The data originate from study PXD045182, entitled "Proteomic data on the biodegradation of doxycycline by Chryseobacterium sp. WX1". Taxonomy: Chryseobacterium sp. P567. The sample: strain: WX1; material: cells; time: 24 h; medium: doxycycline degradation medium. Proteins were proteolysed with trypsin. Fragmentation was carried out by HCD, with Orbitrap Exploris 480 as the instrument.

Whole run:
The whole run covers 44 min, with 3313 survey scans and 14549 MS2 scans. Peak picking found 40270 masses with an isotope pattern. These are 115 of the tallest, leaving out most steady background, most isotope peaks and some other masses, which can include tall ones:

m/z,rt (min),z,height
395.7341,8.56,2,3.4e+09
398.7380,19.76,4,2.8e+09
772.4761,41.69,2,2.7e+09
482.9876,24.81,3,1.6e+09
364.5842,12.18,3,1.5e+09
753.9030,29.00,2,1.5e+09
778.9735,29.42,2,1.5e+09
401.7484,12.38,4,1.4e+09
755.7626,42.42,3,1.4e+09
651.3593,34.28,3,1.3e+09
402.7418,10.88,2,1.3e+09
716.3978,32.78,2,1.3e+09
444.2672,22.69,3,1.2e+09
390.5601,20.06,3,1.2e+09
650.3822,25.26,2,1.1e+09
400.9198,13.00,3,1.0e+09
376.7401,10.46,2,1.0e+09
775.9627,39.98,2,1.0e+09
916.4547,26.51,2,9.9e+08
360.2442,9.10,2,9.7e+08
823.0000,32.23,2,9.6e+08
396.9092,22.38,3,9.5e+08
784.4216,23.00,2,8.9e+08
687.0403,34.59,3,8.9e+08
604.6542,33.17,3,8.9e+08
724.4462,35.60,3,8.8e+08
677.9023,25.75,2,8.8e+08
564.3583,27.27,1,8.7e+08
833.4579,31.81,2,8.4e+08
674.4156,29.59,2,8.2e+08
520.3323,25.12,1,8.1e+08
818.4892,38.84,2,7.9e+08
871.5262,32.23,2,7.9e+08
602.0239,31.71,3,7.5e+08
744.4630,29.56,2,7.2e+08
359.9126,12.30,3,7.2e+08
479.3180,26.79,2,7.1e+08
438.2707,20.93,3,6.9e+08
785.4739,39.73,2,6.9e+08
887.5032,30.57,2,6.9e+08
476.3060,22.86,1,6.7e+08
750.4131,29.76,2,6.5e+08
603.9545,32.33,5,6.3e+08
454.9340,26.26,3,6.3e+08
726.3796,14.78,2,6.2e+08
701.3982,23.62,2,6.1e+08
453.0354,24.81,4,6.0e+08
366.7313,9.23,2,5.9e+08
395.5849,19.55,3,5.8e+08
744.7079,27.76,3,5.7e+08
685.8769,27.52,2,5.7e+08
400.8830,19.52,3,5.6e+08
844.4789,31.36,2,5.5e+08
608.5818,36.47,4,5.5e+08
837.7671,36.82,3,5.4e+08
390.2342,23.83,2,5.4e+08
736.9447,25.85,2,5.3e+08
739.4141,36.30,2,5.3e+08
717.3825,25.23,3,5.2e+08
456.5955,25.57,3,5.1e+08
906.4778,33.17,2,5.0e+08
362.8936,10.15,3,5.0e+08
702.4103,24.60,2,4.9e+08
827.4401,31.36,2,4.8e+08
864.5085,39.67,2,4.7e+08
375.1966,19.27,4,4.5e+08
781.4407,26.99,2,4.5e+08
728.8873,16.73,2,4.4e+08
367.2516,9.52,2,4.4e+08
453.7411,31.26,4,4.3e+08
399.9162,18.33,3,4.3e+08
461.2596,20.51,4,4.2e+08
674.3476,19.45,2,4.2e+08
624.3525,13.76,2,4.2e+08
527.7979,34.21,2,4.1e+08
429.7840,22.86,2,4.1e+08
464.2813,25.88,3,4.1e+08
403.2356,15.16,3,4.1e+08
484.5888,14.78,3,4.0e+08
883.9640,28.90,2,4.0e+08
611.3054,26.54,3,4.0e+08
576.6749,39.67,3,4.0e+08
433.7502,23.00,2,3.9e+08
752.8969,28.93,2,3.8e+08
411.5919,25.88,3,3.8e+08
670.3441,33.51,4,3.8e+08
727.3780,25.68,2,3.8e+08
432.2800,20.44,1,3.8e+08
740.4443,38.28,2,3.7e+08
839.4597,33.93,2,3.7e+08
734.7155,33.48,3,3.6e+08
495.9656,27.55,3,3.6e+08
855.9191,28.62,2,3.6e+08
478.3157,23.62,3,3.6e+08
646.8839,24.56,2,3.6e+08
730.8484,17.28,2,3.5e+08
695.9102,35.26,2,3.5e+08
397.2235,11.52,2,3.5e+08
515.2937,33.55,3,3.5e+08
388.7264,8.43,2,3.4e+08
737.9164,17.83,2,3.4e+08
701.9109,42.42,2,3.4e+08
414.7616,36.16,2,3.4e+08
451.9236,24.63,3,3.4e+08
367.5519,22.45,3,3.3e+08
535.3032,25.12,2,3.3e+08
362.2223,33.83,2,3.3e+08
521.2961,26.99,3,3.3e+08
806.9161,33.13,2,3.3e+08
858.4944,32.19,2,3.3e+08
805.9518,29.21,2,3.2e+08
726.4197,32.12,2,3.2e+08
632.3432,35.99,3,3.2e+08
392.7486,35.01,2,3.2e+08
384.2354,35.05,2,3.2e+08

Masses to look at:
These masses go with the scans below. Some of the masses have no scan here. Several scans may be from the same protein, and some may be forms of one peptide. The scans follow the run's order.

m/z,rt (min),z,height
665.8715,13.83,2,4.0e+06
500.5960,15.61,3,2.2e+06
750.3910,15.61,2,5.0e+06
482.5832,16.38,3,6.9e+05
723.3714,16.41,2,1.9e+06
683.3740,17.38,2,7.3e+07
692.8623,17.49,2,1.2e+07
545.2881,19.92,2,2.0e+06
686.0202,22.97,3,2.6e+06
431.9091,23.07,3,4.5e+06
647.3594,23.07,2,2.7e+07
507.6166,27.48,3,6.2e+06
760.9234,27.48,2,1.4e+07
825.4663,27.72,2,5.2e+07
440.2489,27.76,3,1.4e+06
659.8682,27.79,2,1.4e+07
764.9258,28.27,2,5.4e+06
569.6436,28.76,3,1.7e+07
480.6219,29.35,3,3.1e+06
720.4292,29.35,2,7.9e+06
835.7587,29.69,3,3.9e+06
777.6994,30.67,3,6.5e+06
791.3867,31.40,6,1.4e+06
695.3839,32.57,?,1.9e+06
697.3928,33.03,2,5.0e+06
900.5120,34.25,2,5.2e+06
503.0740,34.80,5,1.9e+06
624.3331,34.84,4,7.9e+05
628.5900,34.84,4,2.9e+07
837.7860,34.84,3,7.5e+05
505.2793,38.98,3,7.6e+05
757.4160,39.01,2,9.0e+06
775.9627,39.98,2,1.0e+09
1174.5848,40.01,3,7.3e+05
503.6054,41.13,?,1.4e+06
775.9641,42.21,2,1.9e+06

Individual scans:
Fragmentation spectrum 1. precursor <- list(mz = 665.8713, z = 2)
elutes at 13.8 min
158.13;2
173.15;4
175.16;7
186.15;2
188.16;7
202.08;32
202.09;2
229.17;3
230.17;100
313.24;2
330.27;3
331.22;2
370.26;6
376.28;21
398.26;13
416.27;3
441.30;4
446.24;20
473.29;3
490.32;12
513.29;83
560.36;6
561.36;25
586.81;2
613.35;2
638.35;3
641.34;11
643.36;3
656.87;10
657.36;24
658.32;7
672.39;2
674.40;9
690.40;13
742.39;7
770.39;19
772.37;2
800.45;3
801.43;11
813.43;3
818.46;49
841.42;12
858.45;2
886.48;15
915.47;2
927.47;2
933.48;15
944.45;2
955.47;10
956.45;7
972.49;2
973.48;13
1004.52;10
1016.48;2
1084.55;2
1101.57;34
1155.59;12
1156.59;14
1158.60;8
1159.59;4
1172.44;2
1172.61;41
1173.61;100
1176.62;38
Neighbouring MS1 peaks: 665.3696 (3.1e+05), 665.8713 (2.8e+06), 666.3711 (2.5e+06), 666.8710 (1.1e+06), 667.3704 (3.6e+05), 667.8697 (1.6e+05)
Candidate peptides:
* [TMT6plex]-PADQEANK[TMT6plex] (prob. 99%)
Source protein: Tetratricopeptide repeat protein (EU348_01945, A0A411DI06, Chryseobacterium indologenes)
Fragment assignments: 230.17: whole tag | 370.26: a2+ | 376.28: y1+ | 398.26: b2+ | 473.29: y2-NH3+ | 490.32: y2+ | 513.29: b3+ | 561.36: y3+ | 613.35: a4+ | 641.34: b4+ | 656.87: precursor-H2O++ | 657.36: precursor-NH3++ | 672.39: y4-H2O+ | 690.40: y4+ | 742.39: a5+ | 770.39: b5+ | 800.45: y5-H2O+ | 801.43: y5-NH3+ | 813.43: a6+ | 818.46: y5+ | 841.42: b6+ | 915.47: y6-H2O+ | 927.47: a7+ | 933.48: y6+ | 955.47: b7+ | 1004.52: y7+

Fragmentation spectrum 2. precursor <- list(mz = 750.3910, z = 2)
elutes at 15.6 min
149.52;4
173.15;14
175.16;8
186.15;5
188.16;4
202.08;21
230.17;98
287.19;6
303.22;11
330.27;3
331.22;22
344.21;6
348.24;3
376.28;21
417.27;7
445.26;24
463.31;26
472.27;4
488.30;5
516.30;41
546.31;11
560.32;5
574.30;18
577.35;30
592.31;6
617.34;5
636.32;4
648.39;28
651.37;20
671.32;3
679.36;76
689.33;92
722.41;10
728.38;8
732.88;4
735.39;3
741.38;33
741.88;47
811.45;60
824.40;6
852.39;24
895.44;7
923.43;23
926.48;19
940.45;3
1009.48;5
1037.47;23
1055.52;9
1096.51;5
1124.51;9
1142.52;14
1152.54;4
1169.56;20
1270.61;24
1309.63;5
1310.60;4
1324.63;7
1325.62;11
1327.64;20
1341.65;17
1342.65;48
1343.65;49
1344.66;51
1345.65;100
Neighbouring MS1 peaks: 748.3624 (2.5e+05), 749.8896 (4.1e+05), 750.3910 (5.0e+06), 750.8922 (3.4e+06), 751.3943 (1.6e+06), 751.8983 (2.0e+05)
Candidate peptides:
* [TMT6plex]-TNEDYANSK[TMT6plex] (prob. 99%)
Source protein: Tetratricopeptide repeat protein (EU348_01945, A0A411DI06, Chryseobacterium indologenes)
Fragment assignments: 230.17: whole tag | 303.22: a1+ | 331.22: b1+ | 376.28: y1+ | 417.27: a2+ | 445.26: b2+ | 463.31: y2+ | 546.31: a3+ | 560.32: y3-NH3+ | 574.30: b3+ | 577.35: y3+ | 648.39: y4+ | 671.32: b4-H2O+ | 689.33: b4+ | 741.38: precursor-H2O++ | 741.88: precursor-NH3++ | 811.45: y5+ | 824.40: a5+ | 852.39: b5+ | 895.44: a6+ | 923.43: b6+ | 926.48: y6+ | 1009.48: a7+ | 1037.47: b7+ | 1055.52: y7+ | 1096.51: a8+ | 1124.51: b8+ | 1152.54: y8-NH3+ | 1169.56: y8+

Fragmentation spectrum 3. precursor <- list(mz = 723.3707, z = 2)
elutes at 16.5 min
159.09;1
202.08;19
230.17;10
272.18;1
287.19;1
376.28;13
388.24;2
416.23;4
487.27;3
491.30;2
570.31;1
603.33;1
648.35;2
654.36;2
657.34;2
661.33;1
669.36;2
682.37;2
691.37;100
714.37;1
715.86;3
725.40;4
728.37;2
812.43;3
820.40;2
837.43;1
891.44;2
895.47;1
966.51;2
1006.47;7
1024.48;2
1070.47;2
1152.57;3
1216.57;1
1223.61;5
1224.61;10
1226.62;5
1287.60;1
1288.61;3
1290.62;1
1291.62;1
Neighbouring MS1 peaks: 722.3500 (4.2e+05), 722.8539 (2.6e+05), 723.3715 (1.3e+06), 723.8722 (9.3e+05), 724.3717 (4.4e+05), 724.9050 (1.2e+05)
Candidate peptides:
* [TMT6plex]-GEAM[Oxidation]SAYDK[TMT6plex] (prob. 99%)
Source protein: Tetratricopeptide repeat protein (EU348_01945, A0A411DI06, Chryseobacterium indologenes)
Fragment assignments: 230.17: whole tag | 287.19: b1+ | 376.28: y1+ | 388.24: a2+ | 416.23: b2+ | 487.27: b3+ | 491.30: y2+ | 570.31: b4-CH4SO+ | 654.36: y3+ | 657.34: b5-CH4SO+ | 691.37: precursor-CH4SO++ | 714.37: precursor-H2O++ | 725.40: y4+ | 728.37: b6-CH4SO+ | 812.43: y5+ | 891.44: b7-CH4SO+ | 895.47: y6-CH4SO+ | 966.51: y7-CH4SO+ | 1006.47: b8-CH4SO+ | 1070.47: b8+

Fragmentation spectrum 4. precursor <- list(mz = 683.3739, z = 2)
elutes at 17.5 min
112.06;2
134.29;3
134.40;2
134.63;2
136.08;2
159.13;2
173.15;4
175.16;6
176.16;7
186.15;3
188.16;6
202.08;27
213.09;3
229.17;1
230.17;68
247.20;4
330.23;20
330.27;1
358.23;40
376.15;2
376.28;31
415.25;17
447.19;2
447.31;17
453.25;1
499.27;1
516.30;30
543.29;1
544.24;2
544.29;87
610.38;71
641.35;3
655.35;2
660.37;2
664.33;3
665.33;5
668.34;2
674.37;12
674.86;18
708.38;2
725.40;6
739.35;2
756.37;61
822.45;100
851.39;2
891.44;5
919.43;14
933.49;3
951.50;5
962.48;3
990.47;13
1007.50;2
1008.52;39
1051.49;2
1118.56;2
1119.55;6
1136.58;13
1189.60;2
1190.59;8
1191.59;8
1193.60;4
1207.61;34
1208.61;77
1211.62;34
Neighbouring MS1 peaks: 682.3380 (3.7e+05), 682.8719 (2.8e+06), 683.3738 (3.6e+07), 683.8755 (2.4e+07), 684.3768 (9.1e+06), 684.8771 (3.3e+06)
Candidate peptides:
* [TMT6plex]-QGEPDYAK[TMT6plex] (prob. 99%)
Source protein: Tetratricopeptide repeat protein (EU348_01945, A0A411DI06, Chryseobacterium indologenes)
Fragment assignments: 136.08: imm. Y | 213.09: PD internal | 230.17: whole tag | 330.23: a1+ | 358.23: b1+ | 376.15: PDY internal | 376.28: y1+ | 415.25: b2+ | 447.19: PDYA internal | 447.31: y2+ | 516.30: a3+ | 544.29: b3+ | 610.38: y3+ | 641.35: b4+ | 674.37: precursor-H2O++ | 674.86: precursor-NH3++ | 708.38: y4-NH3+ | 725.40: y4+ | 739.35: b5-NH3+ | 756.37: b5+ | 822.45: y5+ | 891.44: a6+ | 919.43: b6+ | 933.49: y6-H2O+ | 951.50: y6+ | 962.48: a7+ | 990.47: b7+ | 1008.52: y7+

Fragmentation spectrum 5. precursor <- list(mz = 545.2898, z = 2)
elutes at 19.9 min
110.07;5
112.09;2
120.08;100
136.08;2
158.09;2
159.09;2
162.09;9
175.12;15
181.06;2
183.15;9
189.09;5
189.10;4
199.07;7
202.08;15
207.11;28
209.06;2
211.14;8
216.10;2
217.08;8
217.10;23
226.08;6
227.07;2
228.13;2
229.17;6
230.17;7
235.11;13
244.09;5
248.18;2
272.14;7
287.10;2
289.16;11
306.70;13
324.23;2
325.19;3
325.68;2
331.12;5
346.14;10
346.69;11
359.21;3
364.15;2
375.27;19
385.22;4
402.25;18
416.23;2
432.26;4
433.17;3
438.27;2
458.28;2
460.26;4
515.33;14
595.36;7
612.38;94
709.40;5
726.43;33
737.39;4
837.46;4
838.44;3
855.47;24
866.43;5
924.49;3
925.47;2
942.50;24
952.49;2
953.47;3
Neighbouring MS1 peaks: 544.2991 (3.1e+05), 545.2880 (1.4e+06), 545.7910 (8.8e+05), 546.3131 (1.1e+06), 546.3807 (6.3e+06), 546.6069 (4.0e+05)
Candidate peptides:
* FSENPIINR (prob. 99%)
Source protein: Glycosidase (EG352_16030, A0AAD0YXK5, Chryseobacterium indologenes)
Fragment assignments: 112.09: imm. R-NH3 | 120.08: imm. F | 158.09: y1-NH3+ | 175.12: y1+ | 183.15: PI-CO internal | 189.09: SE-CO internal | 199.07: SE-H2O internal | 207.11: a2+ | 211.14: PI internal | 216.10: EN-CO internal | 217.08: SE internal | 217.10: b2-H2O+ | 226.08: EN-H2O internal | 228.13: IN internal | 235.11: b2+ | 244.09: EN internal | 272.14: y2-NH3+ | 289.16: y2+ | 306.70: y5++ | 324.23: PII internal | 325.19: NPI internal | 331.12: SEN internal | 346.14: b3-H2O+ | 364.15: b3+ | 385.22: y3-NH3+ | 402.25: y3+ | 438.27: NPII internal | 515.33: y4+ | 595.36: y5-NH3+ | 612.38: y5+ | 709.40: y6-NH3+ | 726.43: y6+ | 837.46: y7-H2O+ | 838.44: y7-NH3+ | 855.47: y7+ | 924.49: y8-H2O+ | 925.47: y8-NH3+ | 942.50: y8+

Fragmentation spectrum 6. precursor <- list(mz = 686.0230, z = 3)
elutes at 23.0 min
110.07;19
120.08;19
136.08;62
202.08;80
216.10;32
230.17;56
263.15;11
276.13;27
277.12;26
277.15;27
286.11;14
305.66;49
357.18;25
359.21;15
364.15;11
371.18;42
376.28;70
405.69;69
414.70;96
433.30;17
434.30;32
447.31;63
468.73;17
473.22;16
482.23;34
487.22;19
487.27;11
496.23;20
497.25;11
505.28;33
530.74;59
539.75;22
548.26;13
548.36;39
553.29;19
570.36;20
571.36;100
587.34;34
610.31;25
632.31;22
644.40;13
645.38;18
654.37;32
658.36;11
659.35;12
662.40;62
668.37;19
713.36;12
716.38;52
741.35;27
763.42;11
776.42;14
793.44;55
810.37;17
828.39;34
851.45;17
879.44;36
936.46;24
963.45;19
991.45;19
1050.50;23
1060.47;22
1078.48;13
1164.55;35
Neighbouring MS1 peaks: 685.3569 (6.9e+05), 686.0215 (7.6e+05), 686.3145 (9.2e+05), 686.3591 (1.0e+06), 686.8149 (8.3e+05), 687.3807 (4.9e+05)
Candidate peptides:
* [TMT6plex]-STSPGGYGGGNVMNTAK[TMT6plex] (prob. 99%)
Source protein: NADPH-dependent oxidoreductase (EU348_15320, A0A411DQ36, Chryseobacterium indologenes)
Fragment assignments: 136.08: imm. Y | 230.17: whole tag | 286.11: GGGN internal | 376.28: y1+ | 447.31: y2+ | 487.27: b3-H2O+ | 505.28: b3+ | 548.36: y3+ | 644.40: y4-H2O+ | 645.38: y4-NH3+ | 662.40: y4+ | 716.38: b6+ | 776.42: y5-NH3+ | 793.44: y5+ | 851.45: a7+ | 879.44: b7+ | 936.46: b8+ | 1050.50: b10+ | 1164.55: b11+

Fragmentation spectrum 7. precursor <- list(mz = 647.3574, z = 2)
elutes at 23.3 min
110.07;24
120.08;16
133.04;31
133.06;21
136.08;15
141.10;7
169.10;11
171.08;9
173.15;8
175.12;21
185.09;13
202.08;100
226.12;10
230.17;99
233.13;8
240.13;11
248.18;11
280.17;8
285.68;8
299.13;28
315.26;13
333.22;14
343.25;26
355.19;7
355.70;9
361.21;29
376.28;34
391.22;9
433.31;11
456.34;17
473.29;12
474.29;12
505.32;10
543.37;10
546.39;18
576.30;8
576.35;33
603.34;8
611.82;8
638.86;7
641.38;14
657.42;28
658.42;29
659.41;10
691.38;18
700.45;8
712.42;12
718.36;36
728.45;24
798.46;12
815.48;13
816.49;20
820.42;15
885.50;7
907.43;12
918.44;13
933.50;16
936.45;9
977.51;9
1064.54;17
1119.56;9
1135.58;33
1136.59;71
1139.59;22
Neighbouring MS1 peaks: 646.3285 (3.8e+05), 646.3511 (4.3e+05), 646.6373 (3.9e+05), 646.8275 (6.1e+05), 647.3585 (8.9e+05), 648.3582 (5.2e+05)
Candidate peptides:
* [TMT6plex]-MIEDAEK[TMT6plex] (prob. 99%)
Source protein: Cystathionine beta-synthase (AOB46_21330, A0A0N0ZVR1, Chryseobacterium indologenes)
Fragment assignments: 230.17: whole tag | 333.22: a1+ | 361.21: b1+ | 376.28: y1+ | 474.29: b2+ | 505.32: y2+ | 576.35: y3+ | 603.34: b3+ | 691.38: y4+ | 718.36: b4+ | 820.42: y5+ | 918.44: b6+ | 933.50: y6+

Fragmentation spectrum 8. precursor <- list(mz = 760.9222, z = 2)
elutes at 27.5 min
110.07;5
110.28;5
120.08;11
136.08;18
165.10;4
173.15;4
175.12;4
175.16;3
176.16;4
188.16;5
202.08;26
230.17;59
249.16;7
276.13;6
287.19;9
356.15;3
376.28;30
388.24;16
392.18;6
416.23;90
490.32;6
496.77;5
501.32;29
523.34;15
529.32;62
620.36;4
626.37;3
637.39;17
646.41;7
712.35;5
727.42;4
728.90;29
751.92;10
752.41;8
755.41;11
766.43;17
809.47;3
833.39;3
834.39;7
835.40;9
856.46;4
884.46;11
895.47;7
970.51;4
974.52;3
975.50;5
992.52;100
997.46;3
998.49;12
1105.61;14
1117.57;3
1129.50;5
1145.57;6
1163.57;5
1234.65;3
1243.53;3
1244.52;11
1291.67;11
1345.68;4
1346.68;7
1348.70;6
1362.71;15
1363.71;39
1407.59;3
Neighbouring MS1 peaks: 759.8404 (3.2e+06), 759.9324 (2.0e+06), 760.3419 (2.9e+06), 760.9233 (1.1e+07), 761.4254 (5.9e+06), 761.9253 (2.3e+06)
Candidate peptides:
* [TMT6plex]-GEIPEENFK[TMT6plex] (prob. 99%)
Source protein: Phthiocerol/phthiodiolone dimycocerosyl transferase (EU348_06910, A0A411DKP1, Chryseobacterium indologenes)
Fragment assignments: 120.08: imm. F | 230.17: whole tag | 287.19: b1+ | 356.15: PEE internal | 376.28: y1+ | 388.24: a2+ | 416.23: b2+ | 496.77: y6++ | 501.32: a3+ | 523.34: y2+ | 529.32: b3+ | 620.36: y3-NH3+ | 626.37: b4+ | 637.39: y3+ | 727.42: a5+ | 751.92: precursor-H2O++ | 752.41: precursor-NH3++ | 755.41: b5+ | 766.43: y4+ | 856.46: a6+ | 884.46: b6+ | 895.47: y5+ | 970.51: a7+ | 974.52: y6-H2O+ | 975.50: y6-NH3+ | 992.52: y6+ | 998.49: b7+ | 1105.61: y7+ | 1117.57: a8+ | 1145.57: b8+ | 1234.65: y8+

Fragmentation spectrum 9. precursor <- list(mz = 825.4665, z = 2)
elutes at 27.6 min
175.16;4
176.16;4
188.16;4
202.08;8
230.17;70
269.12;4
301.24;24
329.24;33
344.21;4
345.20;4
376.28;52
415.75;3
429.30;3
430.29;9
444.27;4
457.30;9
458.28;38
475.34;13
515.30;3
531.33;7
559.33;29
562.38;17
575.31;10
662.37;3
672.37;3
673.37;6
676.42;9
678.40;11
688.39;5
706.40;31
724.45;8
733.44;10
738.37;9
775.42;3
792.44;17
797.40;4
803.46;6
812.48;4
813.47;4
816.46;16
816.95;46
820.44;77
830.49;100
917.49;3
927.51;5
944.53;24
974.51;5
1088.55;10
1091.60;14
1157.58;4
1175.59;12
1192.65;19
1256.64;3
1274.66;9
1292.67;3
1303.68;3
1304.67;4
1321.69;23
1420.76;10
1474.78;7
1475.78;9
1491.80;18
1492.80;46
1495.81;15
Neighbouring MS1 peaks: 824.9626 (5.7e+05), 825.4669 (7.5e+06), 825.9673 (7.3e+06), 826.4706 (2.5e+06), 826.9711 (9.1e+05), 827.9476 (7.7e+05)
Candidate peptides:
* [TMT6plex]-VETFNPGNSVK[TMT6plex] (prob. 99%)
Source protein: Cystathionine beta-synthase (AOB46_21330, A0A0N0ZVR1, Chryseobacterium indologenes)
Fragment assignments: 230.17: whole tag | 269.12: NPG internal | 301.24: a1+ | 329.24: b1+ | 376.28: y1+ | 415.75: y6++ | 430.29: a2+ | 458.28: b2+ | 475.34: y2+ | 531.33: a3+ | 559.33: b3+ | 562.38: y3+ | 676.42: y4+ | 678.40: a4+ | 688.39: b4-H2O+ | 706.40: b4+ | 733.44: y5+ | 792.44: a5+ | 812.48: y6-H2O+ | 813.47: y6-NH3+ | 816.46: precursor-H2O++ | 816.95: precursor-NH3++ | 820.44: b5+ | 830.49: y6+ | 917.49: b6+ | 927.51: y7-NH3+ | 944.53: y7+ | 974.51: b7+ | 1088.55: b8+ | 1091.60: y8+ | 1157.58: b9-H2O+ | 1175.59: b9+ | 1192.65: y9+ | 1256.64: b10-H2O+ | 1274.66: b10+ | 1303.68: y10-H2O+ | 1304.67: y10-NH3+ | 1321.69: y10+

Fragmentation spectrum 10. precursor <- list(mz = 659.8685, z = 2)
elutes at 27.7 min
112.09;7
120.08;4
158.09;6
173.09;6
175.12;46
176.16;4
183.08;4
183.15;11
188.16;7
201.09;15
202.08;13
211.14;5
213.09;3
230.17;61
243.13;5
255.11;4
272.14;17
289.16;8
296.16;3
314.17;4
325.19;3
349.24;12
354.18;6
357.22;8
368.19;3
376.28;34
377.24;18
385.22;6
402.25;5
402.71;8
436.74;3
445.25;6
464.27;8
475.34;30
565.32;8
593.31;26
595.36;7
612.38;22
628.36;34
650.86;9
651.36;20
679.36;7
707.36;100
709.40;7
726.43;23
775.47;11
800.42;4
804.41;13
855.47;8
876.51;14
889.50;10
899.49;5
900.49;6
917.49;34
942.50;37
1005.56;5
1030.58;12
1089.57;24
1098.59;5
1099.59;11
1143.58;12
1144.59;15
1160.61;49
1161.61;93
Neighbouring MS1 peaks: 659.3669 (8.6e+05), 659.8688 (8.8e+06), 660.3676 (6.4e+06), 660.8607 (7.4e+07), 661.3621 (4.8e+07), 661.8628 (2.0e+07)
Against scan 5, this peptide measures about 229.16 Da heavier. The peaks in common include scan 5's y1+, y2+, y3+, y5+, y6+, y7+ and y8+. Shifted by that mass: that scan's b2+ to 464.27, b3+ to 593.31.
Candidate peptides:
* [TMT6plex]-FSENPIINR (prob. 99%)
Source protein: Glycosidase (EG352_16030, A0AAD0YXK5, Chryseobacterium indologenes)
Fragment assignments: 112.09: imm. R-NH3 | 120.08: imm. F | 158.09: y1-NH3+ | 175.12: y1+ | 183.15: PI-CO internal | 211.14: PI internal | 230.17: whole tag | 272.14: y2-NH3+ | 289.16: y2+ | 325.19: NPI internal | 349.24: a1+ | 377.24: b1+ | 385.22: y3-NH3+ | 402.25: y3+ | 464.27: b2+ | 565.32: a3+ | 593.31: b3+ | 595.36: y5-NH3+ | 612.38: y5+ | 650.86: precursor-H2O++ | 651.36: precursor-NH3++ | 679.36: a4+ | 707.36: b4+ | 709.40: y6-NH3+ | 726.43: y6+ | 804.41: b5+ | 855.47: y7+ | 889.50: a6+ | 917.49: b6+ | 942.50: y8+ | 1030.58: b7+

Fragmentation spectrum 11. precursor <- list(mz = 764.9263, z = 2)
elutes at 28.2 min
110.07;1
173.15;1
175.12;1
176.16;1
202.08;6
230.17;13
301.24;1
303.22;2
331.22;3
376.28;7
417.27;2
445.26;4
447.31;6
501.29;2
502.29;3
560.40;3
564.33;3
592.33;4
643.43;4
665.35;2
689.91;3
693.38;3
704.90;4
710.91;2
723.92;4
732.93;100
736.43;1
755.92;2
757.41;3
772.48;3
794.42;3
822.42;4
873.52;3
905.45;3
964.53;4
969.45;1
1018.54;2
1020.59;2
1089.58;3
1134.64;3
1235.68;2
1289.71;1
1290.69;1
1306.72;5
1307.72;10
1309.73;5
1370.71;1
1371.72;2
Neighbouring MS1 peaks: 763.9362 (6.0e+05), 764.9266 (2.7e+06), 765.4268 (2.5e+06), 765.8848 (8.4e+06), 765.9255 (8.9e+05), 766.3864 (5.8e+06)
Candidate peptides: no confident match

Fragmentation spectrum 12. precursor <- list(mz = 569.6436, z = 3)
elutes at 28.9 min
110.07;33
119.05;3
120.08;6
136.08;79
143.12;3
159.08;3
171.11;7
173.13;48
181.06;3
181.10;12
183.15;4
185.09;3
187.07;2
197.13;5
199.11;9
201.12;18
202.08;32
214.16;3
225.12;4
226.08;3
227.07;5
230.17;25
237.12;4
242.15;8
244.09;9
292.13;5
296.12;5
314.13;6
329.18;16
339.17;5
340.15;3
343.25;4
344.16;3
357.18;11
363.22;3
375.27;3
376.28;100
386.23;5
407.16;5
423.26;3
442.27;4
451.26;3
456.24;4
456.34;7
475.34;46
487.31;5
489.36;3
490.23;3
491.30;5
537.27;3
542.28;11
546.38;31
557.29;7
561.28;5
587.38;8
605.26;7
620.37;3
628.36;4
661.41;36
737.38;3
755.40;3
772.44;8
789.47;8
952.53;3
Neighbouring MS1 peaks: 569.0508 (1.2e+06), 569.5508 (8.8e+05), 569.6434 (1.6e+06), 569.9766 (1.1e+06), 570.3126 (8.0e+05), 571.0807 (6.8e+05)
Candidate peptides:
* SLQLDPTYQDAVK[TMT6plex] (prob. 99%)
Source protein: Tetratricopeptide repeat protein (EU348_01945, A0A411DI06, Chryseobacterium indologenes)
Fragment assignments: 136.08: imm. Y | 143.12: AV-CO internal | 159.08: DA-CO internal | 171.11: AV internal | 173.13: a2+ | 181.10: PT-H2O internal | 187.07: DA internal | 199.11: PT internal | 201.12: b2+ | 214.16: LQ-CO internal | 230.17: whole tag | 242.15: LQ internal | 244.09: QD internal | 292.13: YQ internal | 296.12: DPT-H2O internal | 314.13: DPT internal | 329.18: b3+ | 357.18: QLD internal | 376.28: y1+ | 386.23: y5-H2O++ | 407.16: YQD internal | 442.27: b4+ | 475.34: y2+ | 490.23: PTYQ internal | 546.38: y3+ | 557.29: b5+ | 605.26: PTYQD internal | 661.41: y4+ | 737.38: b7-H2O+ | 755.40: b7+ | 772.44: y5-NH3+ | 789.47: y5+ | 952.53: y6+

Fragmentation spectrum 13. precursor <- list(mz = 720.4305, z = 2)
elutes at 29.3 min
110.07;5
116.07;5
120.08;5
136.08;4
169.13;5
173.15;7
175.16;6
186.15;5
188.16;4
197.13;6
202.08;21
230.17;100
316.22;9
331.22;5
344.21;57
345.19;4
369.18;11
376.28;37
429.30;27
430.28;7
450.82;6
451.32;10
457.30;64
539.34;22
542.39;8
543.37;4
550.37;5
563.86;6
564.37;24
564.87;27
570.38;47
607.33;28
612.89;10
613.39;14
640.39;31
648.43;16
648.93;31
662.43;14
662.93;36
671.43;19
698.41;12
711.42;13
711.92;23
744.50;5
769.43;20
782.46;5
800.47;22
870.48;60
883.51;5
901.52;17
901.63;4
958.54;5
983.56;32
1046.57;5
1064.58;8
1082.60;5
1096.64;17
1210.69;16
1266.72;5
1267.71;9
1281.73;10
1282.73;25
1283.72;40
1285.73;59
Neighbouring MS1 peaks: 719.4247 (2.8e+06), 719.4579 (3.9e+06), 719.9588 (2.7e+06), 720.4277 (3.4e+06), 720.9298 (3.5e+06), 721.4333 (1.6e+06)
Candidate peptides:
* [TMT6plex]-NLITETYK[TMT6plex] (prob. 99%)
Source protein: M20/M25/M40 family metallo-hydrolase (EU348_16010, A0A411DQG1, Chryseobacterium indologenes)
Fragment assignments: 136.08: imm. Y | 230.17: whole tag | 316.22: a1+ | 344.21: b1+ | 376.28: y1+ | 429.30: a2+ | 457.30: b2+ | 539.34: y2+ | 542.39: a3+ | 570.38: b3+ | 640.39: y3+ | 671.43: b4+ | 711.42: precursor-H2O++ | 711.92: precursor-NH3++ | 769.43: y4+ | 782.46: b5-H2O+ | 800.47: b5+ | 870.48: y5+ | 883.51: b6-H2O+ | 901.52: b6+ | 983.56: y6+ | 1046.57: b7-H2O+ | 1064.58: b7+ | 1096.64: y7+

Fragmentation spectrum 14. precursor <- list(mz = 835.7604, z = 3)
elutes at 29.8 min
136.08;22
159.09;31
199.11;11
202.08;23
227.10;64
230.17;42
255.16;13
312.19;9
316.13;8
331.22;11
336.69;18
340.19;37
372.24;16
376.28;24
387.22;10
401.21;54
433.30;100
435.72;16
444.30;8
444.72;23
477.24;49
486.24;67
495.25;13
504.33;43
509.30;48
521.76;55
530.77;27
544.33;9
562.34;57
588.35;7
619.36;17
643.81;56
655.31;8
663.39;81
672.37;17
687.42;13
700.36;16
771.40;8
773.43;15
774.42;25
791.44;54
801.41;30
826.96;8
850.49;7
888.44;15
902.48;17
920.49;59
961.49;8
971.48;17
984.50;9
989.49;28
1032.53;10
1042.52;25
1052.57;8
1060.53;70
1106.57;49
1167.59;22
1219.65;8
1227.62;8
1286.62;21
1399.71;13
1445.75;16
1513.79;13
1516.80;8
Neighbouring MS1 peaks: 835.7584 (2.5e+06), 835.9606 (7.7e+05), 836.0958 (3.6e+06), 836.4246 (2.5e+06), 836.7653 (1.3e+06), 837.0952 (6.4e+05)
Candidate peptides:
* [TMT6plex]-AAHYESTAPEIWEQTEGK[TMT6plex] (prob. 99%)
Source protein: Cystathionine beta-synthase (AOB46_21330, A0A0N0ZVR1, Chryseobacterium indologenes)
Fragment assignments: 136.08: imm. Y | 159.09: imm. W | 199.11: PE-CO internal | 227.10: PE internal | 230.17: whole tag | 255.16: b3++ | 316.13: WE internal | 336.69: b4++ | 340.19: PEI internal | 372.24: b2+ | 376.28: y1+ | 387.22: y5-H2O++ | 401.21: b5++ | 433.30: y2+ | 435.72: b6-H2O++ | 444.72: b6++ | 486.24: b7-H2O++ | 495.25: b7++ | 509.30: b3+ | 521.76: b8-H2O++ | 530.77: b8++ | 544.33: y3-H2O+ | 562.34: y3+ | 643.81: b10++ | 655.31: PEIWE internal | 663.39: y4+ | 672.37: b4+ | 700.36: b11++ | 773.43: y5-H2O+ | 774.42: y5-NH3+ | 791.44: y5+ | 801.41: b5+ | 888.44: b6+ | 902.48: y6-H2O+ | 920.49: y6+ | 961.49: a7+ | 971.48: b7-H2O+ | 989.49: b7+ | 1032.53: a8+ | 1042.52: b8-H2O+ | 1060.53: b8+ | 1106.57: y7+ | 1219.65: y8+ | 1286.62: b10+ | 1399.71: b11+ | 1445.75: y10+

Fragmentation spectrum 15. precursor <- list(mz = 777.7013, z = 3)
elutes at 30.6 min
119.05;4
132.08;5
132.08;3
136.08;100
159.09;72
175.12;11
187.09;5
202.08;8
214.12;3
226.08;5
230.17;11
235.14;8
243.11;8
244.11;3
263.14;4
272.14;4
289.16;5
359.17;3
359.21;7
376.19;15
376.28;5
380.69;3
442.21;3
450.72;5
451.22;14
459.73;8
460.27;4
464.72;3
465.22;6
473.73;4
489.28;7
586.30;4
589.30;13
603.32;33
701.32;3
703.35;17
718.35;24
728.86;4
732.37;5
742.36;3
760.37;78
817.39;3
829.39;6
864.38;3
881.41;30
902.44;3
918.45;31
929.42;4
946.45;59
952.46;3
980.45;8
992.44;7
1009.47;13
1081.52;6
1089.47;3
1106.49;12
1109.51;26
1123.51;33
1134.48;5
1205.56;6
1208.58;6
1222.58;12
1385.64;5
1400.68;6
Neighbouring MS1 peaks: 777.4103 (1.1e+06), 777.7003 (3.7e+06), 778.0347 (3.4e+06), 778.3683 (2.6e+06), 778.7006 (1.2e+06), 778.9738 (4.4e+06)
Candidate peptides:
* [TMT6plex]-ETENGWYVNQYDNLSNR (prob. 99%)
Source protein: Cystathionine beta-synthase (AOB46_21330, A0A0N0ZVR1, Chryseobacterium indologenes)
Fragment assignments: 136.08: imm. Y | 159.09: imm. W | 175.12: y1+ | 214.12: VN internal | 230.17: whole tag | 235.14: YV-CO internal | 243.11: NQ internal | 244.11: GW internal | 263.14: YV internal | 272.14: y2-NH3+ | 289.16: y2+ | 359.17: y3-NH3+ | 359.21: b1+ | 376.19: y3+ | 460.27: b2+ | 489.28: y4+ | 586.30: y5-NH3+ | 589.30: b3+ | 603.32: y5+ | 701.32: y6-NH3+ | 703.35: b4+ | 718.35: y6+ | 732.37: a5+ | 742.36: b5-H2O+ | 760.37: b5+ | 864.38: y7-NH3+ | 881.41: y7+ | 918.45: a6+ | 929.42: b6-NH3+ | 946.45: b6+ | 992.44: y8-NH3+ | 1009.47: y8+ | 1081.52: a7+ | 1106.49: y9-NH3+ | 1109.51: b7+ | 1123.51: y9+ | 1205.56: y10-NH3+ | 1208.58: b8+ | 1222.58: y10+ | 1385.64: y11+

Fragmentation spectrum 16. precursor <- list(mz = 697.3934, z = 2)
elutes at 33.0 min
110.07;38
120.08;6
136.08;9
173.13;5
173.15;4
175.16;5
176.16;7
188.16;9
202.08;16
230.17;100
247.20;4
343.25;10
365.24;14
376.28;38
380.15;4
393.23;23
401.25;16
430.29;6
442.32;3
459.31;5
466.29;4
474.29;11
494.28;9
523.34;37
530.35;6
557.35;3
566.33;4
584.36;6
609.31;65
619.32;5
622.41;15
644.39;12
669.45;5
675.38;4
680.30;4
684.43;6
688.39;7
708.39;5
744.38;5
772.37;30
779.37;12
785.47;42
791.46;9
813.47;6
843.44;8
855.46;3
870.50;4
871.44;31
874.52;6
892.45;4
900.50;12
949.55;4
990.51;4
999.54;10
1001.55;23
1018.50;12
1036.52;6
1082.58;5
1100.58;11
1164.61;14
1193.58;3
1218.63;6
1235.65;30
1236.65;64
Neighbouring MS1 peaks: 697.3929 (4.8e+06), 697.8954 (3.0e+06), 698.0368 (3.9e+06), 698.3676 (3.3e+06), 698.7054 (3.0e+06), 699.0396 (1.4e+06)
Candidate peptides:
* [TMT6plex]-YTDYVFK[TMT6plex] (prob. 65%)
* [TMT6plex]-YTDVYFK[TMT6plex] (prob. 10%)
The order of two neighbouring residues is in doubt.
Fragment assignments under the best match: 120.08: imm. F | 136.08: imm. Y | 230.17: whole tag | 365.24: a1+ | 376.28: y1+ | 380.15: TDY internal | 393.23: b1+ | 466.29: a2+ | 494.28: b2+ | 523.34: y2+ | 609.31: b3+ | 622.41: y3+ | 688.39: precursor-H2O++ | 744.38: a4+ | 772.37: b4+ | 785.47: y4+ | 843.44: a5+ | 871.44: b5+ | 900.50: y5+ | 990.51: a6+ | 1001.55: y6+ | 1018.50: b6+

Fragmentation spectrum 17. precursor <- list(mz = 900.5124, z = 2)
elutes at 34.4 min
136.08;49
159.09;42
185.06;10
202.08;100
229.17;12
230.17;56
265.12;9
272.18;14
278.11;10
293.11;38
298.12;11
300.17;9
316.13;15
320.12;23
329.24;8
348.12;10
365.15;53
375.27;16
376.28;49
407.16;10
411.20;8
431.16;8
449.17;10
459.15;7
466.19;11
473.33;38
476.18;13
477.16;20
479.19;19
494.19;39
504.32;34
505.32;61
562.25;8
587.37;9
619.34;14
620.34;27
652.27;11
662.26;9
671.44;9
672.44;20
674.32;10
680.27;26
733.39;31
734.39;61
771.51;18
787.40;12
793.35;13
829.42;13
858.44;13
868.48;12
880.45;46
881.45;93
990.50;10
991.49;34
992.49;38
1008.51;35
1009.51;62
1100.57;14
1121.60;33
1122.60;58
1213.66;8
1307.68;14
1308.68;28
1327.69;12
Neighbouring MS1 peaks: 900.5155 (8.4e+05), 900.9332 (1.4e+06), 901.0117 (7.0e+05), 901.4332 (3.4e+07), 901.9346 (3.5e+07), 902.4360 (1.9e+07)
Candidate peptides:
* [TMT6plex]-EGEELALEINPK[TMT6plex] (prob. 85%)
Source protein: dTDP-4-dehydrorhamnose reductase (rfbD, A0A411DNR5, Chryseobacterium indologenes)
Fragment assignments: 230.17: whole tag | 376.28: y1+ | 473.33: y2+ | 587.37: y3+ | 674.32: b4+ | 787.40: b5+ | 858.44: b6+ | 1100.57: b8+ | 1213.66: b9+ | 1327.69: b10+

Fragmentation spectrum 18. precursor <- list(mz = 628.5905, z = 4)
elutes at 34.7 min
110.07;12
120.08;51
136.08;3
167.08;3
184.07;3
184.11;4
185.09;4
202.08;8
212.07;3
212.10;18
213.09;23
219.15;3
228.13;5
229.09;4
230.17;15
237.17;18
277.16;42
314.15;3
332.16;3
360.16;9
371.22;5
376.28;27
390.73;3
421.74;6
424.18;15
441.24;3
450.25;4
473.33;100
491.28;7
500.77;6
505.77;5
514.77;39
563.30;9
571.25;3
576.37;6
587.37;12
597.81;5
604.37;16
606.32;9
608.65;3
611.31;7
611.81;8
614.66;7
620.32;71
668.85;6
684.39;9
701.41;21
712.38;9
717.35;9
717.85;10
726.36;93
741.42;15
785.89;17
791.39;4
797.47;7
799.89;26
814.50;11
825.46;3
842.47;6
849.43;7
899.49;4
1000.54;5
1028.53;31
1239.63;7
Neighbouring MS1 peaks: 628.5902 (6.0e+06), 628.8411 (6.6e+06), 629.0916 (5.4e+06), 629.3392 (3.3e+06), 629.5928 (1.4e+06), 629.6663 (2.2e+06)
Candidate peptides:
* [TMT6plex]-FNIHTGEPNPDFVLNNPK[TMT6plex] (prob. 99%)
Source protein: 3-isopropylmalate dehydratase small subunit (leuD, A0A411DMS8, Chryseobacterium indologenes)
Fragment assignments: 110.07: imm. H | 120.08: imm. F | 184.11: PN-CO internal | 185.09: PD-CO internal | 212.10: PN internal | 213.09: PD internal | 228.13: NI internal | 229.09: NN internal | 230.17: whole tag | 237.17: y2++ | 360.16: PDF internal | 371.22: b4++ | 376.28: y1+ | 421.74: b5++ | 424.18: PNPD internal | 441.24: b6-H2O++ | 450.25: b6++ | 473.33: y2+ | 491.28: b2+ | 505.77: b7-H2O++ | 514.77: b7++ | 563.30: b8++ | 571.25: PNPDF internal | 576.37: a3+ | 587.37: y3+ | 604.37: b3+ | 611.31: b9-H2O++ | 611.81: b9-NH3++ | 620.32: b9++ | 668.85: b10++ | 684.39: y4-NH3+ | 701.41: y4+ | 717.35: b11-H2O++ | 717.85: b11-NH3++ | 726.36: b11++ | 741.42: b4+ | 791.39: b12-NH3++ | 797.47: y5-NH3+ | 799.89: b12++ | 814.50: y5+ | 842.47: b5+ | 849.43: b13++ | 899.49: b6+ | 1000.54: a7+ | 1028.53: b7+ | 1239.63: b9+

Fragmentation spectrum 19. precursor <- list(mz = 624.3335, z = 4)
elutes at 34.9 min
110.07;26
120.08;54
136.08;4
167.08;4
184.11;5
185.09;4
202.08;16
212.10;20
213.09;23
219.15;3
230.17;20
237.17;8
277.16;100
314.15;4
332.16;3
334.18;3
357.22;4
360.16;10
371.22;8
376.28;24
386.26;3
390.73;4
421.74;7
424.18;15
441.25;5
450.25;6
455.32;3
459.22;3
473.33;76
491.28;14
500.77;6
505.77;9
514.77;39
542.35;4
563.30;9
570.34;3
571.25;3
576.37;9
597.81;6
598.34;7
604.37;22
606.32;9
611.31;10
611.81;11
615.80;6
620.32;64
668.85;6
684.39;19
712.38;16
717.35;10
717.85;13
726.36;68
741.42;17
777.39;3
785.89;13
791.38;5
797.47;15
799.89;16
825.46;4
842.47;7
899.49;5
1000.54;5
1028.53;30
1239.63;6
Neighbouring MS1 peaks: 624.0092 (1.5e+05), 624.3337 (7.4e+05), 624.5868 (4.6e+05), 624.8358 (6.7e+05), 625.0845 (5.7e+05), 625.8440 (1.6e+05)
Candidate peptides:
* [TMT6plex]-FNIHTGEPNPDFVLNN[Ammonia-loss]PK[TMT6plex] (prob. 40%)
* [TMT6plex]-FNIHTGEPNPDFVLN[Ammonia-loss]NPK[TMT6plex] (prob. 30%)
The peaks do not settle the modification site.
Source protein: 3-isopropylmalate dehydratase small subunit (leuD, A0A411DMS8, Chryseobacterium indologenes), if the peptide is right
Fragment assignments under the best match: 110.07: imm. H | 120.08: imm. F | 184.11: PN-CO internal | 185.09: PD-CO internal | 212.10: PN internal | 213.09: PD internal | 230.17: whole tag | 237.17: y2++ | 277.16: y3-NH3++ | 334.18: y4-NH3++ | 360.16: PDF internal | 371.22: b4++ | 376.28: y1+ | 390.73: y5-NH3++ | 421.74: b5++ | 424.18: PNPD internal | 441.25: b6-H2O++ | 450.25: b6++ | 455.32: y2-H2O+ | 459.22: PDFV internal | 473.33: y2+ | 491.28: b2+ | 505.77: b7-H2O++ | 514.77: b7++ | 563.30: b8++ | 570.34: y3+ | 571.25: PNPDF internal | 576.37: a3+ | 604.37: b3+ | 611.31: b9-H2O++ | 611.81: b9-NH3++ | 620.32: b9++ | 668.85: b10++ | 684.39: y4+ | 717.35: b11-H2O++ | 717.85: b11-NH3++ | 726.36: b11++ | 741.42: b4+ | 791.38: b12-NH3++ | 797.47: y5+ | 799.89: b12++ | 842.47: b5+ | 899.49: b6+ | 1000.54: a7+ | 1028.53: b7+ | 1239.63: b9+

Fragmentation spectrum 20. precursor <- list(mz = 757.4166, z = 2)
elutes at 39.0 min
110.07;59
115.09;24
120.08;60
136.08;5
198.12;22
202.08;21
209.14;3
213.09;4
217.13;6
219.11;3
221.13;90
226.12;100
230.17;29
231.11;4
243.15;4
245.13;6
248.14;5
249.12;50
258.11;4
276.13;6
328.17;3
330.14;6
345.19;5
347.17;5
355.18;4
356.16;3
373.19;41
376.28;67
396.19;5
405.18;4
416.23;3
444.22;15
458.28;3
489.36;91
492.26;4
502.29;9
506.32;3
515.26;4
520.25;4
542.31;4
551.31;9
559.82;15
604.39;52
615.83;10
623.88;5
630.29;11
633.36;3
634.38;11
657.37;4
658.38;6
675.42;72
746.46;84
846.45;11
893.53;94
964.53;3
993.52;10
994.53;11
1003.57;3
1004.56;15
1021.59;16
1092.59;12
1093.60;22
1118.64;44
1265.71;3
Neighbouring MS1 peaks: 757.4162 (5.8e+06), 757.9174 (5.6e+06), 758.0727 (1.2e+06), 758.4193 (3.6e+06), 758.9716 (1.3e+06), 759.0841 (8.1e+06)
Candidate peptides:
* TFFPQFAADIK[TMT6plex] (prob. 99%)
Source protein: NADPH-dependent oxidoreductase (EU348_15320, A0A411DQ36, Chryseobacterium indologenes)
Fragment assignments: 120.08: imm. F | 198.12: PQ-CO internal | 217.13: FP-CO internal | 219.11: FA internal | 221.13: a2+ | 226.12: PQ internal | 230.17: whole tag | 231.11: b2-H2O+ | 245.13: FP internal | 248.14: QF-CO internal | 249.12: b2+ | 258.11: AAD internal | 276.13: QF internal | 347.17: QFA internal | 373.19: FPQ internal | 376.28: y1+ | 396.19: b3+ | 405.18: FAAD internal | 444.22: PQFA internal | 489.36: y2+ | 502.29: y7-H2O++ | 515.26: PQFAA internal | 520.25: FFPQ internal | 551.31: y8-NH3++ | 559.82: y8++ | 604.39: y3+ | 630.29: PQFAAD internal | 633.36: y9++ | 675.42: y4+ | 746.46: y5+ | 893.53: y6+ | 1003.57: y7-H2O+ | 1004.56: y7-NH3+ | 1021.59: y7+ | 1118.64: y8+ | 1265.71: y9+

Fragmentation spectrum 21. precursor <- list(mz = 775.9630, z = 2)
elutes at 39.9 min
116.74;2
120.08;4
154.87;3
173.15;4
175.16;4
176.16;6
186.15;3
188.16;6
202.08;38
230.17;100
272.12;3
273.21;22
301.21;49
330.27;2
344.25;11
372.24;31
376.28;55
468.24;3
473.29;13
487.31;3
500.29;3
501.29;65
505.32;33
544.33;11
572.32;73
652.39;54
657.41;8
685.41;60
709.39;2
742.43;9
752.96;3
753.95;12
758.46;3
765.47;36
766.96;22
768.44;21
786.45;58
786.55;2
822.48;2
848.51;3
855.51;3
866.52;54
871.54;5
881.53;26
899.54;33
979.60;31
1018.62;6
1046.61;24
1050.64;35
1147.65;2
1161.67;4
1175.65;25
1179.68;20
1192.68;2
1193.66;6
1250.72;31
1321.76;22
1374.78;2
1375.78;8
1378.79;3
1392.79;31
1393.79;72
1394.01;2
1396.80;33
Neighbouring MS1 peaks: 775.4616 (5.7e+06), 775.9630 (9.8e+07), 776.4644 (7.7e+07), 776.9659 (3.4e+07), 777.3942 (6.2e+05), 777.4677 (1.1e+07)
Candidate peptides:
* [TMT6plex]-AAEALTLFEK[TMT6plex] (prob. 99%)
Source protein: Tetratricopeptide repeat protein (EU348_01945, A0A411DI06, Chryseobacterium indologenes)
Fragment assignments: 120.08: imm. F | 230.17: whole tag | 272.12: AEA internal | 273.21: a1+ | 301.21: b1+ | 344.25: a2+ | 372.24: b2+ | 376.28: y1+ | 473.29: a3+ | 487.31: y2-H2O+ | 501.29: b3+ | 505.32: y2+ | 544.33: a4+ | 572.32: b4+ | 652.39: y3+ | 657.41: a5+ | 685.41: b5+ | 758.46: a6+ | 765.47: y4+ | 766.96: precursor-H2O++ | 768.44: b6-H2O+ | 786.45: b6+ | 848.51: y5-H2O+ | 866.52: y5+ | 871.54: a7+ | 881.53: b7-H2O+ | 899.54: b7+ | 979.60: y6+ | 1018.62: a8+ | 1046.61: b8+ | 1050.64: y7+ | 1147.65: a9+ | 1161.67: y8-H2O+ | 1175.65: b9+ | 1179.68: y8+ | 1250.72: y9+

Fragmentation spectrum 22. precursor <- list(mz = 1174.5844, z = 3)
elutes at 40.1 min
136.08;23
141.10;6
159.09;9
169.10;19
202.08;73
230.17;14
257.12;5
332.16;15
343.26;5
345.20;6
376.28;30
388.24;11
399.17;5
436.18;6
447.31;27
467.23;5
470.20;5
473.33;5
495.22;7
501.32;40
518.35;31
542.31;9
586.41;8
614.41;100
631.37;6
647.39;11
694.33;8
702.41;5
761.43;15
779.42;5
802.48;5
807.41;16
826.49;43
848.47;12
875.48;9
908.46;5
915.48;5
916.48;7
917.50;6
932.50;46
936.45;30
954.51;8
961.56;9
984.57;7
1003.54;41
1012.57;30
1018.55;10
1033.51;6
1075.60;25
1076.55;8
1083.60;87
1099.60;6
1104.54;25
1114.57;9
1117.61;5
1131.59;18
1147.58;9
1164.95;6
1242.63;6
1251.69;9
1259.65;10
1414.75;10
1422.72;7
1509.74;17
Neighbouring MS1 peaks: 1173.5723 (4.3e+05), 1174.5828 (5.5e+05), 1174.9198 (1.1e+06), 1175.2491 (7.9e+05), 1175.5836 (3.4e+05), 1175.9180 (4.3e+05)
Candidate peptides:
* [TMT6plex]-SALLPDWAPAYYSQGYSYQQAGNNEAAK[TMT6plex] (prob. 99%)
Source protein: Tetratricopeptide repeat protein (EU348_01945, A0A411DI06, Chryseobacterium indologenes)
Fragment assignments: 136.08: imm. Y | 141.10: AP-CO internal | 159.09: imm. W | 169.10: AP internal | 230.17: whole tag | 257.12: QQ internal | 332.16: PAY internal | 376.28: y1+ | 388.24: b2+ | 399.17: PDW internal | 436.18: YSQG internal | 447.31: y2+ | 470.20: PDWA internal | 473.33: a3+ | 495.22: PAYY internal | 501.32: b3+ | 518.35: y3+ | 586.41: a4+ | 614.41: b4+ | 647.39: y4+ | 761.43: y5+ | 826.49: b6+ | 875.48: y6+ | 915.48: y7-NH3+ | 932.50: y7+ | 984.57: a7+ | 1003.54: y8+ | 1012.57: b7+ | 1083.60: b8+ | 1114.57: y9-NH3+ | 1131.59: y9+ | 1242.63: y10-NH3+ | 1251.69: b10+ | 1259.65: y10+ | 1414.75: b11+ | 1422.72: y11+ | 1509.74: y12+

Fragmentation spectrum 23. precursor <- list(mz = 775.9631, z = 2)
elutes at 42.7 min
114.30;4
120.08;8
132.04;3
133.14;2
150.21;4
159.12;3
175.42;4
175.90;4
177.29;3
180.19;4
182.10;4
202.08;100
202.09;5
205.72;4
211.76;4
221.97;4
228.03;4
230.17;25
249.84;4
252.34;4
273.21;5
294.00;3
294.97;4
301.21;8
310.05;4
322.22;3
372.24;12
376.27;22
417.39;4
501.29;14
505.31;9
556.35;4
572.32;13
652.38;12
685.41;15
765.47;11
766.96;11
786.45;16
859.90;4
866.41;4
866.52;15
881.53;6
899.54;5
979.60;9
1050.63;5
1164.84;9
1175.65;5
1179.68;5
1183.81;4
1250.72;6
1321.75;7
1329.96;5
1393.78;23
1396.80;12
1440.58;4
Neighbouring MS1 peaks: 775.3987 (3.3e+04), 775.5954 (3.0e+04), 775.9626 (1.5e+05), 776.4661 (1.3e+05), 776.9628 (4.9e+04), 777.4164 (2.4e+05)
The same precursor as scan 21, but 3 min later. Shared peaks include that scan's y2+, y3+, y4+, y5+, y6+, y7+, y8+ and y9+.
Candidate peptides:
* [TMT6plex]-AAEALTLFEK[TMT6plex] (prob. 99%)
Source protein: Tetratricopeptide repeat protein (EU348_01945, A0A411DI06, Chryseobacterium indologenes)
Fragment assignments: 120.08: imm. F | 230.17: whole tag | 273.21: a1+ | 301.21: b1+ | 372.24: b2+ | 376.27: y1+ | 501.29: b3+ | 505.31: y2+ | 572.32: b4+ | 652.38: y3+ | 685.41: b5+ | 765.47: y4+ | 766.96: precursor-H2O++ | 786.45: b6+ | 866.52: y5+ | 881.53: b7-H2O+ | 899.54: b7+ | 979.60: y6+ | 1050.63: y7+ | 1175.65: b9+ | 1179.68: y8+ | 1250.72: y9+

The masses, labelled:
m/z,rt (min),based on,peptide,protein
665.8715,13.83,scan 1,[TMT6plex]-PADQEANK[TMT6plex],Tetratricopeptide repeat protein (A0A411DI06)
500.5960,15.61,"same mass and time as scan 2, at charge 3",[TMT6plex]-TNEDYANSK[TMT6plex],Tetratricopeptide repeat protein (A0A411DI06)
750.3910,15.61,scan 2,[TMT6plex]-TNEDYANSK[TMT6plex],Tetratricopeptide repeat protein (A0A411DI06)
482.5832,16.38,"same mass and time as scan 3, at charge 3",[TMT6plex]-GEAM[Oxidation]SAYDK[TMT6plex],Tetratricopeptide repeat protein (A0A411DI06)
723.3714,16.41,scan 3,[TMT6plex]-GEAM[Oxidation]SAYDK[TMT6plex],Tetratricopeptide repeat protein (A0A411DI06)
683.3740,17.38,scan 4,[TMT6plex]-QGEPDYAK[TMT6plex],Tetratricopeptide repeat protein (A0A411DI06)
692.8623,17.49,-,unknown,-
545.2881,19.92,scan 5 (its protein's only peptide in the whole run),FSENPIINR,Glycosidase (A0AAD0YXK5) (rests on one peptide)
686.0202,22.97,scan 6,[TMT6plex]-STSPGGYGGGNVMNTAK[TMT6plex],NADPH-dependent oxidoreductase (A0A411DQ36)
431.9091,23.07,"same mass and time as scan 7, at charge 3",[TMT6plex]-MIEDAEK[TMT6plex],Cystathionine beta-synthase (A0A0N0ZVR1)
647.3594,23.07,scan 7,[TMT6plex]-MIEDAEK[TMT6plex],Cystathionine beta-synthase (A0A0N0ZVR1)
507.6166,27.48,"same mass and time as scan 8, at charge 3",[TMT6plex]-GEIPEENFK[TMT6plex],Phthiocerol/phthiodiolone dimycocerosyl transferase (A0A411DKP1)
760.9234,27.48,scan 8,[TMT6plex]-GEIPEENFK[TMT6plex],Phthiocerol/phthiodiolone dimycocerosyl transferase (A0A411DKP1)
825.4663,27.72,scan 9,[TMT6plex]-VETFNPGNSVK[TMT6plex],Cystathionine beta-synthase (A0A0N0ZVR1)
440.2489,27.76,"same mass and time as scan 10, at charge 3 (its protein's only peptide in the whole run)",[TMT6plex]-FSENPIINR,Glycosidase (A0AAD0YXK5) (rests on one peptide)
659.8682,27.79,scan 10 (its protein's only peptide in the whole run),[TMT6plex]-FSENPIINR,Glycosidase (A0AAD0YXK5) (rests on one peptide)
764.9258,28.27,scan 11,unknown,-
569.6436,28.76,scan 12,SLQLDPTYQDAVK[TMT6plex],Tetratricopeptide repeat protein (A0A411DI06)
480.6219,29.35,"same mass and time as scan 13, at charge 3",[TMT6plex]-NLITETYK[TMT6plex],M20/M25/M40 family metallo-hydrolase (A0A411DQG1)
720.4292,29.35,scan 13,[TMT6plex]-NLITETYK[TMT6plex],M20/M25/M40 family metallo-hydrolase (A0A411DQG1)
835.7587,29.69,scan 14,[TMT6plex]-AAHYESTAPEIWEQTEGK[TMT6plex],Cystathionine beta-synthase (A0A0N0ZVR1)
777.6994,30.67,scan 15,[TMT6plex]-ETENGWYVNQYDNLSNR,Cystathionine beta-synthase (A0A0N0ZVR1)
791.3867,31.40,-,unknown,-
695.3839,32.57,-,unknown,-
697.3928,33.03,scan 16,[TMT6plex]-YTDYVFK[TMT6plex] (uncertain),-
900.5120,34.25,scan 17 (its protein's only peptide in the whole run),[TMT6plex]-EGEELALEINPK[TMT6plex],rfbD (rests on one peptide)
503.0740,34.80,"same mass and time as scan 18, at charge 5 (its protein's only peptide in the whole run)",[TMT6plex]-FNIHTGEPNPDFVLNNPK[TMT6plex],leuD (rests on one peptide)
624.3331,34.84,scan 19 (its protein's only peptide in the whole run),[TMT6plex]-FNIHTGEPNPDFVLNN[Ammonia-loss]PK[TMT6plex] (only a guess),"leuD, if the peptide is right (rests on one peptide)"
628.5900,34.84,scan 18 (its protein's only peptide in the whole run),[TMT6plex]-FNIHTGEPNPDFVLNNPK[TMT6plex],leuD (rests on one peptide)
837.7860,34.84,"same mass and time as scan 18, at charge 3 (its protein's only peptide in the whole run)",[TMT6plex]-FNIHTGEPNPDFVLNNPK[TMT6plex],leuD (rests on one peptide)
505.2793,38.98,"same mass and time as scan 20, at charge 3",TFFPQFAADIK[TMT6plex],NADPH-dependent oxidoreductase (A0A411DQ36)
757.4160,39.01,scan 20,TFFPQFAADIK[TMT6plex],NADPH-dependent oxidoreductase (A0A411DQ36)
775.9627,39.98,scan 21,[TMT6plex]-AAEALTLFEK[TMT6plex],Tetratricopeptide repeat protein (A0A411DI06)
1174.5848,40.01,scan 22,[TMT6plex]-SALLPDWAPAYYSQGYSYQQAGNNEAAK[TMT6plex],Tetratricopeptide repeat protein (A0A411DI06)
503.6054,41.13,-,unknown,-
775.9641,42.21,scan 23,[TMT6plex]-AAEALTLFEK[TMT6plex],Tetratricopeptide repeat protein (A0A411DI06)

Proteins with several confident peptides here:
- Scans 1, 2, 3, 4, 12, 21, 22 and 23: 7 peptides of Tetratricopeptide repeat protein (EU348_01945, A0A411DI06, Chryseobacterium indologenes). These scans cover residues 72-79, 135-144, 186-194, 283-291, 456-483, 495-502 and 531-543 of its 550 residues.
- Scans 6 and 20: 2 peptides of NADPH-dependent oxidoreductase (EU348_15320, A0A411DQ36, Chryseobacterium indologenes). These scans cover residues 110-137 of its 176 residues.
- Scans 7, 9, 14 and 15: 4 peptides of Cystathionine beta-synthase (AOB46_21330, A0A0N0ZVR1, Chryseobacterium indologenes). These scans cover residues 35-45, 52-58 and 139-173 of its 327 residues.